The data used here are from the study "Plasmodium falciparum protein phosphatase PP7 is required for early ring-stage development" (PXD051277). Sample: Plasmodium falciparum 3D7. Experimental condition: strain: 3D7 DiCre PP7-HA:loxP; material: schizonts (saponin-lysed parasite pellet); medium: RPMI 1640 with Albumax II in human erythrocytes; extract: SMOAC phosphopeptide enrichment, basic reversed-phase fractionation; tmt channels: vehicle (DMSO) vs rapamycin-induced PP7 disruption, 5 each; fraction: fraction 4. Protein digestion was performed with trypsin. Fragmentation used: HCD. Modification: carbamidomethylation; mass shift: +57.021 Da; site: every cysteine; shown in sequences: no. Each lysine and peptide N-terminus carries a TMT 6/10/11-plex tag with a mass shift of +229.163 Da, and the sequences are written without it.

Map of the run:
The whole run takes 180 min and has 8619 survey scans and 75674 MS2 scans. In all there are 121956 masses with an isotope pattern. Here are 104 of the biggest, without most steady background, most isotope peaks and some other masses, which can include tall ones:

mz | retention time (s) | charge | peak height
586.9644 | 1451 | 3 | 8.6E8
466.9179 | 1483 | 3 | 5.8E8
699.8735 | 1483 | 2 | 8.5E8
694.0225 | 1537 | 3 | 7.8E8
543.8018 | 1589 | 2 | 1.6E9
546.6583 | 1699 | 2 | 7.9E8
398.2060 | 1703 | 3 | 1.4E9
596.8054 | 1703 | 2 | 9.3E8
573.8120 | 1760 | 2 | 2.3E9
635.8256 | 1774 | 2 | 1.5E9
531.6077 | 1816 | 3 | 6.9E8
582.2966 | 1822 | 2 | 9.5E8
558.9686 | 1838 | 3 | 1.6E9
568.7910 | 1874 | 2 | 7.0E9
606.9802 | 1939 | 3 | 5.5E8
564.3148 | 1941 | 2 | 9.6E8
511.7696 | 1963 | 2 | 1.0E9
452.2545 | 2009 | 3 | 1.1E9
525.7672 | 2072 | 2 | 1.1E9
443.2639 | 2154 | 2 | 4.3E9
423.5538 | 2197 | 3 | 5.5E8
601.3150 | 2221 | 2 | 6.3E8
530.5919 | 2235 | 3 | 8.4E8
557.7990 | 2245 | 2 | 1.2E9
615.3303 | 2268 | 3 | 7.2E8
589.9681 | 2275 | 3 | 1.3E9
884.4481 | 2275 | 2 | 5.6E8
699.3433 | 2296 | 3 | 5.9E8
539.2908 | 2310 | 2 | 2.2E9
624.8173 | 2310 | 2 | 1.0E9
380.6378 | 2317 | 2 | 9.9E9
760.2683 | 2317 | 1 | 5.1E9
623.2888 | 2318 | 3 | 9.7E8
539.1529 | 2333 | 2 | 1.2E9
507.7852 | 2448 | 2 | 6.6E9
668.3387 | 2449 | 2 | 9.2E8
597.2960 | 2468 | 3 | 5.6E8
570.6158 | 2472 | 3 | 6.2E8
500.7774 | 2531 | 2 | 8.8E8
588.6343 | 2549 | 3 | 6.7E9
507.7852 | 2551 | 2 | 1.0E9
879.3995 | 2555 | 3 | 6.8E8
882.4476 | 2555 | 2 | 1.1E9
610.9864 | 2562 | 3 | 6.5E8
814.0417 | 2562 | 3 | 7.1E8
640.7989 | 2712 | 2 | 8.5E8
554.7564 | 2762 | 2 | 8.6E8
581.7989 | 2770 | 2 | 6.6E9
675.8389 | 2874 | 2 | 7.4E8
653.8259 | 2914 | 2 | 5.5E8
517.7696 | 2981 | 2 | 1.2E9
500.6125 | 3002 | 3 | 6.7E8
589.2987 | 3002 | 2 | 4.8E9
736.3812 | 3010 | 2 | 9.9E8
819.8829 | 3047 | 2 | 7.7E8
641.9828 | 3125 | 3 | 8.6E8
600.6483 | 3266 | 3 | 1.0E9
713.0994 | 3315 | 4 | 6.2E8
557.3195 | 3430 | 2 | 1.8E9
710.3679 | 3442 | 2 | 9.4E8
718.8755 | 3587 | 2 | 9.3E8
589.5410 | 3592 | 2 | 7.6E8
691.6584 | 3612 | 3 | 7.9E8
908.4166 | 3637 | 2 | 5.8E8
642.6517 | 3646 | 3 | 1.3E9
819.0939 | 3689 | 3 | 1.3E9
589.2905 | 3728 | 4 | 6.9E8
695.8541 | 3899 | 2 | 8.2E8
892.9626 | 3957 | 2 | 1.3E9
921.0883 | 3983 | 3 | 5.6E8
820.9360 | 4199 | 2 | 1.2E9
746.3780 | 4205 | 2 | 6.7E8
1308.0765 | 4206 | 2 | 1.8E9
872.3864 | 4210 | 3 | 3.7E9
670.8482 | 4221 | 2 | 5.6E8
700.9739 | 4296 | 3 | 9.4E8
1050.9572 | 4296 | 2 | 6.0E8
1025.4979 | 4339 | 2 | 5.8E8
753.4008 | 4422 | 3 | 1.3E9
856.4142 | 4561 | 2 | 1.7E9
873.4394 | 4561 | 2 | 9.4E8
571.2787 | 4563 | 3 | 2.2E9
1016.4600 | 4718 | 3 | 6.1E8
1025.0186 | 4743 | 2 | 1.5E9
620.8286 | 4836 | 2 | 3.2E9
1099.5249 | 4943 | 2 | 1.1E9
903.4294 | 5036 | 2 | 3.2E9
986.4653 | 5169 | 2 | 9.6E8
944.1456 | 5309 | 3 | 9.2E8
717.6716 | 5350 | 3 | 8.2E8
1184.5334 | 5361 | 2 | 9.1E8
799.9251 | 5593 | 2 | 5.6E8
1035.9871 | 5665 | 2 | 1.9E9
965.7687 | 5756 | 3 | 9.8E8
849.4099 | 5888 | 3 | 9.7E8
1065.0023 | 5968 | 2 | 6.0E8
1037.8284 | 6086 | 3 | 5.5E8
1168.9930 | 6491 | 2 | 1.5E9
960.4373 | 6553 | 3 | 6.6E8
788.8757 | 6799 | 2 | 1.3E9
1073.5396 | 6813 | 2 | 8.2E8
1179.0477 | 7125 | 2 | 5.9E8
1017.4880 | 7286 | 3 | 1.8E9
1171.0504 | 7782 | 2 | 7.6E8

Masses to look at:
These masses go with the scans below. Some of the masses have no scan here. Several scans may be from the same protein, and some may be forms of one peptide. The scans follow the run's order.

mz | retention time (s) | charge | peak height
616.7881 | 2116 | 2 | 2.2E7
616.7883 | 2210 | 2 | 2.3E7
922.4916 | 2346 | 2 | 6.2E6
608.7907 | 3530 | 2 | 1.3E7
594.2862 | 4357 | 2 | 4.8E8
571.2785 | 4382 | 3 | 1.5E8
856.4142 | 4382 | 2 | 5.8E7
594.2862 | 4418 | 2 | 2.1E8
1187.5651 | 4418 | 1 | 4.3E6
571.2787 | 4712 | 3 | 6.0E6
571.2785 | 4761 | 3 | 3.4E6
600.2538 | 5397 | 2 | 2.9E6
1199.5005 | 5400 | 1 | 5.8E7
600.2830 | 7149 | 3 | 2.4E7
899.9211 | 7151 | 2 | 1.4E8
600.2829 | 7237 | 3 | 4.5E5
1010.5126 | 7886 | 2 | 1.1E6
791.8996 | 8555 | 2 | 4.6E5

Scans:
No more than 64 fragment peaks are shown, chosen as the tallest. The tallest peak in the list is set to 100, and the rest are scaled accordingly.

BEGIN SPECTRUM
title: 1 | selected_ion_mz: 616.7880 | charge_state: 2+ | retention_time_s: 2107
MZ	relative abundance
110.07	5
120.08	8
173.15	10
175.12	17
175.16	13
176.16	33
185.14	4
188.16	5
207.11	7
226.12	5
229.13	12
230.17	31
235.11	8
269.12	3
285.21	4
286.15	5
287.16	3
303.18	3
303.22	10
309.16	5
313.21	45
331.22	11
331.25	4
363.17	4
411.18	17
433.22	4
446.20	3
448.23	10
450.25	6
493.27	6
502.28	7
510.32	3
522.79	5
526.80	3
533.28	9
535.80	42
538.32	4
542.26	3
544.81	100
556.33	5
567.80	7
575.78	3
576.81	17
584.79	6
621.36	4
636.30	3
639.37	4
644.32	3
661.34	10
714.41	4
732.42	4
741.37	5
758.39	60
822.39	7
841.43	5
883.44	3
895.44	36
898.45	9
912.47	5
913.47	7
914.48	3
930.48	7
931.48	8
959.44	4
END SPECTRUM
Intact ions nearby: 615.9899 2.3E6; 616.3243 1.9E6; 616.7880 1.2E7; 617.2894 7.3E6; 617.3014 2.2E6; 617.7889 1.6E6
Sequence: T(ph)PQM(ox)FQR
Certainty: strong
From: Inner membrane complex protein 1g, putative (PF3D7_0525800, Q8I3K7)
Peaks accounted for: y(1) = 175.12; y(2) = 303.18; y(3) = 450.25; y(6) = 822.39; b(1) = 411.18; b(3) = 636.30; y(2)-NH3 = 286.15; y(3)-NH3 = 433.22; y(4)-CH4SO = 533.28; y(5)-CH4SO = 661.34; y(6)-CH4SO = 758.39; b(3)-H3PO4 = 538.32; precursor-H3PO4++ = 567.80; precursor-CH4SO++ = 584.79; Imm-F = 120.08; whole tag = 230.17

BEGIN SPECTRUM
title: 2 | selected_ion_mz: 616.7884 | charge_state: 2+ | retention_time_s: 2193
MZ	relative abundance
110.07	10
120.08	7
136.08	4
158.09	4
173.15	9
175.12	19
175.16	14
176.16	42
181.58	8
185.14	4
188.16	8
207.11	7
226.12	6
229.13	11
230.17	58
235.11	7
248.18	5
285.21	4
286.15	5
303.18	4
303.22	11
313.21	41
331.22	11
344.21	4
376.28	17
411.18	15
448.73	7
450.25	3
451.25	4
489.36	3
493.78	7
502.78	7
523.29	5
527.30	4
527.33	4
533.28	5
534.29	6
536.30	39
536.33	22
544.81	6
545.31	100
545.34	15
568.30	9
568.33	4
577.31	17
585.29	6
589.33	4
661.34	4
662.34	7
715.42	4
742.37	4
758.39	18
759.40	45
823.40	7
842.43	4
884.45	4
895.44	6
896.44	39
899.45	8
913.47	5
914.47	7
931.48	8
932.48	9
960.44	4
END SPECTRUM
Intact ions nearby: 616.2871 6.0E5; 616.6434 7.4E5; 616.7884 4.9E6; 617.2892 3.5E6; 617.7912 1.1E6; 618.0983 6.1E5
The same precursor as scan 1. Recurring here: that scan's b(1), y(1), y(2) and y(3).
Sequence: T(ph)PQM(ox)FQR
Certainty: strong
From: Inner membrane complex protein 1g, putative (PF3D7_0525800, Q8I3K7)
Peaks accounted for: y(1) = 175.12; y(2) = 303.18; y(3) = 450.25; b(1) = 411.18; y(1)-NH3 = 158.09; y(2)-NH3 = 286.15; y(4)-CH4SO = 533.28; y(5)-CH4SO = 661.34; y(6)-CH4SO = 758.39; Imm-F = 120.08; whole tag = 230.17

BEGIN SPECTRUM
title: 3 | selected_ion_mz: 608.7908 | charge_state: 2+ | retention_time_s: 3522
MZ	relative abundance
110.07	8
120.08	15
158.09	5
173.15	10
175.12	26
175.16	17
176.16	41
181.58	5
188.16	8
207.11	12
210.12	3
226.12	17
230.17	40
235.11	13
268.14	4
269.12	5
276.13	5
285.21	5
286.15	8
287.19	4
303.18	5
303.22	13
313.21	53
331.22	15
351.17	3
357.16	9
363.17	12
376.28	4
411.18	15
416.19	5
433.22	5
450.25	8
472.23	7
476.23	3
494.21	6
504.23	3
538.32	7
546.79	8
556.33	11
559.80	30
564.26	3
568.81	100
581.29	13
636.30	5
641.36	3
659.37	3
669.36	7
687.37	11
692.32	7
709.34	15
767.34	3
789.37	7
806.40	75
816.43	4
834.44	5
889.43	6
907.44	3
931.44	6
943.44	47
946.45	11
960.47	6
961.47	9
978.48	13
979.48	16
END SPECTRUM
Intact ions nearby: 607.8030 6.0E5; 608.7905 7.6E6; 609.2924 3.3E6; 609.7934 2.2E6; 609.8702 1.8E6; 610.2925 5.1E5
Compared with scan 1, this peptide measures about 15.99 Da lighter. Shared peaks include that scan's b(1), b(3), y(1), y(2) and y(3). Shifted by that mass: that scan's y(6) to 806.40.
Sequence: T(ph)PQMFQR
Certainty: very strong
From: Inner membrane complex protein 1g, putative (PF3D7_0525800, Q8I3K7)
Peaks accounted for: y(1) = 175.12; y(2) = 303.18; y(3) = 450.25; y(4) = 581.29; y(5) = 709.34; y(6) = 806.40; b(1) = 411.18; b(3) = 636.30; b(4) = 767.34; y(1)-NH3 = 158.09; y(2)-NH3 = 286.15; y(3)-NH3 = 433.22; y(4)-NH3 = 564.26; y(5)-NH3 = 692.32; y(6)-NH3 = 789.37; b(3)-H3PO4 = 538.32; b(4)-H3PO4 = 669.36; b(5)-H3PO4 = 816.43; precursor-H3PO4++ = 559.80; int. PQM = 357.16; int. PQMF = 504.23; Imm-F = 120.08; whole tag = 230.17

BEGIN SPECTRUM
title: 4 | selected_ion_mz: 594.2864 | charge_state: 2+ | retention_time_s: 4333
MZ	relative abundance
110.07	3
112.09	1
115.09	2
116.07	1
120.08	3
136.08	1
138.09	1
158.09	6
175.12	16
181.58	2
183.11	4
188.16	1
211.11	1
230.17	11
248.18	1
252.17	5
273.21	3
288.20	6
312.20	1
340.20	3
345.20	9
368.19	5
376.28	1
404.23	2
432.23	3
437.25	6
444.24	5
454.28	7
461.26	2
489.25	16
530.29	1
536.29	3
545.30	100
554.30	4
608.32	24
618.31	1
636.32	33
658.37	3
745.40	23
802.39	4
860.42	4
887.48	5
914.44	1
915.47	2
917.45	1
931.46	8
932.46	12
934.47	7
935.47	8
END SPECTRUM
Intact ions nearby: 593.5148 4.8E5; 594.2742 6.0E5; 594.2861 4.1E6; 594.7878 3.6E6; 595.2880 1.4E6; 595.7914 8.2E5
Sequence: DSGFPS(ph)IR
Certainty: very strong
From: Inner membrane complex protein 1g, putative (PF3D7_0525800, Q8I3K7)
Peaks accounted for: y(1) = 175.12; y(2) = 288.20; b(1) = 345.20; b(2) = 432.23; b(3) = 489.25; b(4) = 636.32; y(1)-NH3 = 158.09; y(4)-H3PO4 = 454.28; y(6)-H3PO4 = 658.37; y(7)-H3PO4 = 745.40; b(4)-H2O = 618.31; b(6)-H3PO4 = 802.39; b(7)-H3PO4 = 915.47; a(2) = 404.23; a(3) = 461.26; a(4) = 608.32; precursor-H3PO4++ = 545.30; Imm-R-NH3 = 112.09; Imm-F = 120.08; whole tag = 230.17

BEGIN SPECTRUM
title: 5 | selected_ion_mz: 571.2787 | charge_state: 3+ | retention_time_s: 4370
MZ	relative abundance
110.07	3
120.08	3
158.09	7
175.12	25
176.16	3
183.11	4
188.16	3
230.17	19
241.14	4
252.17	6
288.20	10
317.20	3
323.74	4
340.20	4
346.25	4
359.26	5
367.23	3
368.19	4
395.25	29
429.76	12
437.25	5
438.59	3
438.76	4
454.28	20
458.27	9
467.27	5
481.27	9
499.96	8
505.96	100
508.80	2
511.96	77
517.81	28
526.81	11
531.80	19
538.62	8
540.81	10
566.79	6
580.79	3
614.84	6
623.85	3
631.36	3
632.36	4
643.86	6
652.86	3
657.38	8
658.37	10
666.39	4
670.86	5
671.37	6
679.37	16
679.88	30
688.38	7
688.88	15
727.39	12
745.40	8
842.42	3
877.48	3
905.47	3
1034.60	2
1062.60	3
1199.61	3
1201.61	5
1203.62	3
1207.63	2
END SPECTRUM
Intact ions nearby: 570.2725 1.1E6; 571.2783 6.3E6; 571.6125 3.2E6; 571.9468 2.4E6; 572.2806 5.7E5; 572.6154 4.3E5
Sequence: SKDS(ph)GFPS(ph)IR
Certainty: strong
From: Inner membrane complex protein 1g, putative (PF3D7_0525800, Q8I3K7)
Peaks accounted for: y(1) = 175.12; y(2) = 288.20; b(1) = 317.20; b(3)++ = 395.25; b(6)++ = 580.79; y(1)-NH3 = 158.09; y(4)-H3PO4 = 454.28; y(6)-H3PO4 = 658.37; b(4)-H3PO4++ = 429.76; b(5)-H3PO4++ = 458.27; b(6)-H3PO4 = 1062.60; b(6)-H3PO4++ = 531.80; precursor-H3PO4+++ = 538.62; Imm-F = 120.08; whole tag = 230.17

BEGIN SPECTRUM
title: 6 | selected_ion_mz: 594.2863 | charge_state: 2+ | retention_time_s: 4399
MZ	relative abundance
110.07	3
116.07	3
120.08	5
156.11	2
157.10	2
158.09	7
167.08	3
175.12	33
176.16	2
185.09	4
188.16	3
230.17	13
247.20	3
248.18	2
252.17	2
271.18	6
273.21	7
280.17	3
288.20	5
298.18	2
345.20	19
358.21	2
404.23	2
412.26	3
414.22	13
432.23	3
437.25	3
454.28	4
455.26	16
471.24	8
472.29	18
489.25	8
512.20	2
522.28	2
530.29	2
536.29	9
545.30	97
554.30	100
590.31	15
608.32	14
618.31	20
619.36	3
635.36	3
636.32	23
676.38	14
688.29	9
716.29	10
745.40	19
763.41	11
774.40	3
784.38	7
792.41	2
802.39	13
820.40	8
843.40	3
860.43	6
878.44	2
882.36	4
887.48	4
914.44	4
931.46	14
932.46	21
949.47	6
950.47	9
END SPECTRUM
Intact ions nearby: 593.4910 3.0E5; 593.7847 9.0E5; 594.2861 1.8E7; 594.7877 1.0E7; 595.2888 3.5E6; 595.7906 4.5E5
The same precursor as scan 4. A modification may sit on another residue here, which would move the fragments between the two sites. Recurring here: that scan's b(1), y(1) and y(2).
Sequence: DS(ph)GFPSIR
Certainty: very strong
From: Inner membrane complex protein 1g, putative (PF3D7_0525800, Q8I3K7)
Peaks accounted for: y(1) = 175.12; y(2) = 288.20; y(4) = 472.29; y(5) = 619.36; y(6) = 676.38; b(1) = 345.20; b(2) = 512.20; b(4) = 716.29; y(1)-NH3 = 158.09; y(2)-NH3 = 271.18; y(3)-NH3 = 358.21; y(4)-H2O = 454.28; y(4)-NH3 = 455.26; y(7)-H3PO4 = 745.40; b(2)-H3PO4 = 414.22; b(3)-H3PO4 = 471.24; b(4)-H3PO4 = 618.31; b(6)-H3PO4 = 802.39; b(6)-H2O = 882.36; a(4) = 688.29; precursor-H3PO4++ = 545.30; int. PS-CO = 157.10; int. PS-H2O = 167.08; int. PS = 185.09; int. PSI-H2O = 280.17; int. PSI = 298.18; Imm-F = 120.08; whole tag = 230.17

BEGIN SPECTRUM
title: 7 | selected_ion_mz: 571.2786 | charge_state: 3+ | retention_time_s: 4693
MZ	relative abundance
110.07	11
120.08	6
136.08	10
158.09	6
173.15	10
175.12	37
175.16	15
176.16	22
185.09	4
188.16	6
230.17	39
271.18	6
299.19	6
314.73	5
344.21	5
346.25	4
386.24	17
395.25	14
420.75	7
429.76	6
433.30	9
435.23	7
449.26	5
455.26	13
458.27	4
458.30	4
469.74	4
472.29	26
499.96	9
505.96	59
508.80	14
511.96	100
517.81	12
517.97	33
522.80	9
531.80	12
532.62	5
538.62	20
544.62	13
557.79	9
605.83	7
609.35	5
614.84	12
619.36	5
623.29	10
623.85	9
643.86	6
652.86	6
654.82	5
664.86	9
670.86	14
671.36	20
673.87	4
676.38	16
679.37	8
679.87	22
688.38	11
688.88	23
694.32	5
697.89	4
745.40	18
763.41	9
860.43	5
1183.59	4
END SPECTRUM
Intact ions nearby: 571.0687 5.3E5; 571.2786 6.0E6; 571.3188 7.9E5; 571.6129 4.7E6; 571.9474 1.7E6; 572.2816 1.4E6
Relative to scan 6, this peptide measures about 524.26 Da heavier. Shared peaks include scan 6's y(1), y(4), y(5) and y(6).
Sequence: S(ph)KDS(ph)GFPSIR
Certainty: very strong
From: Inner membrane complex protein 1g, putative (PF3D7_0525800, Q8I3K7)
Peaks accounted for: y(1) = 175.12; y(4) = 472.29; y(5) = 619.36; y(6) = 676.38; b(3)++ = 435.23; y(1)-NH3 = 158.09; y(2)-NH3 = 271.18; y(4)-NH3 = 455.26; y(7)-H3PO4 = 745.40; y(8)-H3PO4 = 860.43; y(9)-H3PO4++ = 609.35; b(3)-H3PO4++ = 386.24; b(4)-H3PO4++ = 469.74; precursor-H3PO4+++ = 538.62; Imm-F = 120.08; whole tag = 230.17

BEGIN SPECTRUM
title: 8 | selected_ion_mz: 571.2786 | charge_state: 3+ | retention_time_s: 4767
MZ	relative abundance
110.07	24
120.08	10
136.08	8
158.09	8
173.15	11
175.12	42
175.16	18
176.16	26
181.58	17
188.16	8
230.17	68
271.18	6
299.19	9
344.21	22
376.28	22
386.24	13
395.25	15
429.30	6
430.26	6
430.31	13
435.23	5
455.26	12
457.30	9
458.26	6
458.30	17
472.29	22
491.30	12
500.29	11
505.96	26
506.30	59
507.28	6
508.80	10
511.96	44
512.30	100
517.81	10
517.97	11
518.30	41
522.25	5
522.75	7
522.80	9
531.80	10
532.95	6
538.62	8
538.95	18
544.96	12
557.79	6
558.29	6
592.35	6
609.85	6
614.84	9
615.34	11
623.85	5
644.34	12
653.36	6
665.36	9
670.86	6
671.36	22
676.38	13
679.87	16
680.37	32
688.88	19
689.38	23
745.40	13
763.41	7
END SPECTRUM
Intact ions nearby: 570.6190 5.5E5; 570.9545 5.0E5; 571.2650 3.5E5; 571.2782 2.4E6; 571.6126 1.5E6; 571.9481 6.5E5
Same precursor as scan 7. Shared peaks include that scan's b(3)++, y(1), y(4) and y(6).
Sequence: S(ph)KDS(ph)GFPSIR
Certainty: strong
From: Inner membrane complex protein 1g, putative (PF3D7_0525800, Q8I3K7)
Peaks accounted for: y(1) = 175.12; y(4) = 472.29; y(6) = 676.38; b(3)++ = 435.23; y(1)-NH3 = 158.09; y(2)-NH3 = 271.18; y(4)-NH3 = 455.26; y(7)-H3PO4 = 745.40; b(3)-H3PO4++ = 386.24; precursor-H3PO4+++ = 538.62; Imm-F = 120.08; whole tag = 230.17

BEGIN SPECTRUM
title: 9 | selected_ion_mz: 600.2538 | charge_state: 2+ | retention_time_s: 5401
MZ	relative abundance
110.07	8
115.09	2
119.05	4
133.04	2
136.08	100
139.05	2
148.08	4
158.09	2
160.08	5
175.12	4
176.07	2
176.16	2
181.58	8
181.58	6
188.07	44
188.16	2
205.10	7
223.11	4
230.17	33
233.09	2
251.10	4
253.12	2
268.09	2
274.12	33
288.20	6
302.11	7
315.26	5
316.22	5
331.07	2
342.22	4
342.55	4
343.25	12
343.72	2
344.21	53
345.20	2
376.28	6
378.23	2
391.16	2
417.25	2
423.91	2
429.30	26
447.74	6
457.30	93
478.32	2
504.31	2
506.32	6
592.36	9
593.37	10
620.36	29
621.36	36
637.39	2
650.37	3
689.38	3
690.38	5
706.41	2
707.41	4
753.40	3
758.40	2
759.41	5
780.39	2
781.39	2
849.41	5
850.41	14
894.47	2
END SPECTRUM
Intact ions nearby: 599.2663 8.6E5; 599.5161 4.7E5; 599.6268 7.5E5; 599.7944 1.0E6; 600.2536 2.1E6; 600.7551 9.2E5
Sequence: NLYCS(ph)YA
Certainty: strong
From: Inner membrane complex protein 1g, putative (PF3D7_0525800, Q8I3K7)
Peaks accounted for: y(2) = 253.12; b(1) = 344.21; b(2) = 457.30; b(3) = 620.36; b(4) = 780.39; b(5)-H3PO4 = 849.41; a(1) = 316.22; a(2) = 429.30; a(3) = 592.36; Imm-C(cam) = 133.04; Imm-Y = 136.08; whole tag = 230.17

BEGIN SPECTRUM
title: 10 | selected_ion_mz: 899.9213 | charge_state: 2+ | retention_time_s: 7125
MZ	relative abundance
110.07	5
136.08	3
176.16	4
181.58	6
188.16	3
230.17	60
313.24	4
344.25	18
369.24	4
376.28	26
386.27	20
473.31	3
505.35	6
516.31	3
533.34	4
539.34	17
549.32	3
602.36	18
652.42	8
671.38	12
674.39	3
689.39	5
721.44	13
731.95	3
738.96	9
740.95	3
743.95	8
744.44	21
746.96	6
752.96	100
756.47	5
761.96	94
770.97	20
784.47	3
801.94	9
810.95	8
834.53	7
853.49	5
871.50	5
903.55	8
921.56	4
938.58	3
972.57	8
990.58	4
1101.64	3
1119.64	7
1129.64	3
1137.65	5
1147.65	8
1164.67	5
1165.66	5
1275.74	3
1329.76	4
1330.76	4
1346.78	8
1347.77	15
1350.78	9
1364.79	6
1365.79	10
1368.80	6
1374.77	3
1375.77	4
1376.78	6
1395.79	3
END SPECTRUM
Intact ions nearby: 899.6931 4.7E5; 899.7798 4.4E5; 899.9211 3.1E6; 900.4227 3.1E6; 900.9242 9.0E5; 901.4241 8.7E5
Sequence: RFS(ph)S(ph)IS(ph)IYK
Certainty: strong
From: Inner membrane complex protein 1g, putative (PF3D7_0525800, Q8I3K7)
Peaks accounted for: y(1) = 376.28; y(2) = 539.34; y(3) = 652.42; b(1) = 386.27; b(2) = 533.34; y(4)-H3PO4 = 721.44; y(5)-H3PO4 = 834.53; b(2)-NH3 = 516.31; b(3)-H3PO4 = 602.36; a(2) = 505.35; Imm-Y = 136.08; whole tag = 230.17

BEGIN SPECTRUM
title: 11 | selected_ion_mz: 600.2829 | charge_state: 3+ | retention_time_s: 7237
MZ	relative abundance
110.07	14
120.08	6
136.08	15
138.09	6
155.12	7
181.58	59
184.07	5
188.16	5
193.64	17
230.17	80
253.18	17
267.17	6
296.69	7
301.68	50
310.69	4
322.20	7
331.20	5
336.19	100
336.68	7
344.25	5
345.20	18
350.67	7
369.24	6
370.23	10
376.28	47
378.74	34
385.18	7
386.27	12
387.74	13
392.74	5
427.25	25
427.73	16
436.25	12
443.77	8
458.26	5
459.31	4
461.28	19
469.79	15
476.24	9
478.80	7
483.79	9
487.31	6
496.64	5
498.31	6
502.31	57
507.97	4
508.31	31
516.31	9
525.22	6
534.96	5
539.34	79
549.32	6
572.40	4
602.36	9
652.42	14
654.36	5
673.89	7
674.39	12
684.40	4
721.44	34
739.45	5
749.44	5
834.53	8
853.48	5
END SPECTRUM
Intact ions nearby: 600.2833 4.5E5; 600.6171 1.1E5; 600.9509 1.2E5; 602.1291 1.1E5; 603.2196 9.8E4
Sequence: unidentified

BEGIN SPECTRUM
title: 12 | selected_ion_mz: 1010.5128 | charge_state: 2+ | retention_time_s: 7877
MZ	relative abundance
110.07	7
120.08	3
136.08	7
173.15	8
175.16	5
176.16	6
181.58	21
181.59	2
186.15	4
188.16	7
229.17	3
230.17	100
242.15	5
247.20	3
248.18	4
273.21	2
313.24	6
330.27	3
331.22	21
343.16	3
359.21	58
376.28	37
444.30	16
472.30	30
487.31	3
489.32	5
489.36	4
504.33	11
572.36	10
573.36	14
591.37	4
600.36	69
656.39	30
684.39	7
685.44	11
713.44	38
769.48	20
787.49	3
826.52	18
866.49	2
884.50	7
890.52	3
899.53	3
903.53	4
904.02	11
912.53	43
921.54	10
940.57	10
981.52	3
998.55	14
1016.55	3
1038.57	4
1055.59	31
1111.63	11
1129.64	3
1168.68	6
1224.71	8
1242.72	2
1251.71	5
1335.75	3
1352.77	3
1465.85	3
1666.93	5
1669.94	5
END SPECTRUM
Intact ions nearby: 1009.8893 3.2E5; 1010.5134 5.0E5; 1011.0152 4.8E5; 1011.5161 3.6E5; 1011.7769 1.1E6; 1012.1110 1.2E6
Sequence: EIQILNDLT(ph)S(ph)QK
Certainty: very strong
From: Inner membrane complex protein 1g, putative (PF3D7_0525800, Q8I3K7)
Peaks accounted for: y(1) = 376.28; y(2) = 504.33; b(1) = 359.21; b(2) = 472.30; b(3) = 600.36; b(4) = 713.44; b(5) = 826.52; b(6) = 940.57; b(7) = 1055.59; b(8) = 1168.68; y(2)-NH3 = 487.31; y(3)-H3PO4 = 573.36; b(7)-NH3 = 1038.57; b(9)-H3PO4 = 1251.71; a(1) = 331.22; a(2) = 444.30; a(3) = 572.36; a(4) = 685.44; int. IQ = 242.15; int. LND = 343.16; whole tag = 230.17

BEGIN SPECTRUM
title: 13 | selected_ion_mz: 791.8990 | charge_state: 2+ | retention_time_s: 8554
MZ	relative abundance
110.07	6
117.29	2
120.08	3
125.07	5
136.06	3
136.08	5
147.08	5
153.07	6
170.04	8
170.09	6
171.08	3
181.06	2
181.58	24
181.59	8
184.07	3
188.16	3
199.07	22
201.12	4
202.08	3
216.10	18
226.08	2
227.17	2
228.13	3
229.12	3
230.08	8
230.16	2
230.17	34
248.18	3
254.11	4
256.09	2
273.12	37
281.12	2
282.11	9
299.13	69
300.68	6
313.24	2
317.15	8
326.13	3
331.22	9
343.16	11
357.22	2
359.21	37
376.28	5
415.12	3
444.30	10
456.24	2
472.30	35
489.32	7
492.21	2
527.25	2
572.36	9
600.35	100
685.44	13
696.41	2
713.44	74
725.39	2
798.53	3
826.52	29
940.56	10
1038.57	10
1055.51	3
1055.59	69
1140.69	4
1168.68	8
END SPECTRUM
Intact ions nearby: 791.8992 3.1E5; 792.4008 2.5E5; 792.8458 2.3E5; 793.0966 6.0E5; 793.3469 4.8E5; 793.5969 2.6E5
Against scan 12, the neutral mass is about 437.23 Da lighter. Shared peaks include that scan's b(1), b(2), b(3), b(4), b(5), b(6), b(7) and b(8).
Sequence: EIQILNDLTS(ph)Q
Certainty: strong
Runners-up: EIQILNDLT(ph)SQ, very weak
These differ only in where the modification sits.
From: Inner membrane complex protein 1g, putative (PF3D7_0525800, Q8I3K7)
Fragments explained for the first candidate: y(1) = 147.08; y(3) = 415.12; b(1) = 359.21; b(2) = 472.30; b(3) = 600.35; b(4) = 713.44; b(5) = 826.52; b(6) = 940.56; b(7) = 1055.59; b(8) = 1168.68; y(2)-H3PO4 = 216.10; y(3)-H3PO4 = 317.15; b(4)-NH3 = 696.41; b(7)-NH3 = 1038.57; a(1) = 331.22; a(2) = 444.30; a(3) = 572.36; a(4) = 685.44; a(5) = 798.53; a(8) = 1140.69; int. DL-CO = 201.12; int. ND-CO = 202.08; int. IL = 227.17; int. LN = 228.13; int. DL = 229.12; int. ND = 230.08; int. LND = 343.16; int. ILND = 456.24; whole tag = 230.17

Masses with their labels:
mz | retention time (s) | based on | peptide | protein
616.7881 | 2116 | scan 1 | T(ph)PQM(ox)FQR | Inner membrane complex protein 1g, putative (Q8I3K7)
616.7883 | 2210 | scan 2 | T(ph)PQM(ox)FQR | Inner membrane complex protein 1g, putative (Q8I3K7)
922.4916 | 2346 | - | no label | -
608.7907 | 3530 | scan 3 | T(ph)PQMFQR | Inner membrane complex protein 1g, putative (Q8I3K7)
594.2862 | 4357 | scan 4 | DSGFPS(ph)IR | Inner membrane complex protein 1g, putative (Q8I3K7)
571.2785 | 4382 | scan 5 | SKDS(ph)GFPS(ph)IR | Inner membrane complex protein 1g, putative (Q8I3K7)
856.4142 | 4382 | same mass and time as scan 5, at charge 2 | SKDS(ph)GFPS(ph)IR | Inner membrane complex protein 1g, putative (Q8I3K7)
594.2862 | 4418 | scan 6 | DS(ph)GFPSIR | Inner membrane complex protein 1g, putative (Q8I3K7)
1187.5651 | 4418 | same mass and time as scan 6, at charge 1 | DS(ph)GFPSIR | Inner membrane complex protein 1g, putative (Q8I3K7)
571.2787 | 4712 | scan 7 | S(ph)KDS(ph)GFPSIR | Inner membrane complex protein 1g, putative (Q8I3K7)
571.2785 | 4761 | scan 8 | S(ph)KDS(ph)GFPSIR | Inner membrane complex protein 1g, putative (Q8I3K7)
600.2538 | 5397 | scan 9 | NLYCS(ph)YA | Inner membrane complex protein 1g, putative (Q8I3K7)
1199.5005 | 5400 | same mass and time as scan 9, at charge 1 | NLYCS(ph)YA | Inner membrane complex protein 1g, putative (Q8I3K7)
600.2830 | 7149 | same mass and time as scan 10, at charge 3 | RFS(ph)S(ph)IS(ph)IYK | Inner membrane complex protein 1g, putative (Q8I3K7)
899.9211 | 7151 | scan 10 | RFS(ph)S(ph)IS(ph)IYK | Inner membrane complex protein 1g, putative (Q8I3K7)
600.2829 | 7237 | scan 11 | no label | -
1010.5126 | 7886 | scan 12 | EIQILNDLT(ph)S(ph)QK | Inner membrane complex protein 1g, putative (Q8I3K7)
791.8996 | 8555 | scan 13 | EIQILNDLTS(ph)Q (site uncertain) | Inner membrane complex protein 1g, putative (Q8I3K7)

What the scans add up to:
- Scans 1, 2, 3, 4, 5, 6, 7, 8, 9, 10, 12 and 13: 7 peptides of Inner membrane complex protein 1g, putative (PF3D7_0525800, Q8I3K7). These scans cover residues 197-208, 265-283 and 287-300 of its 300 residues.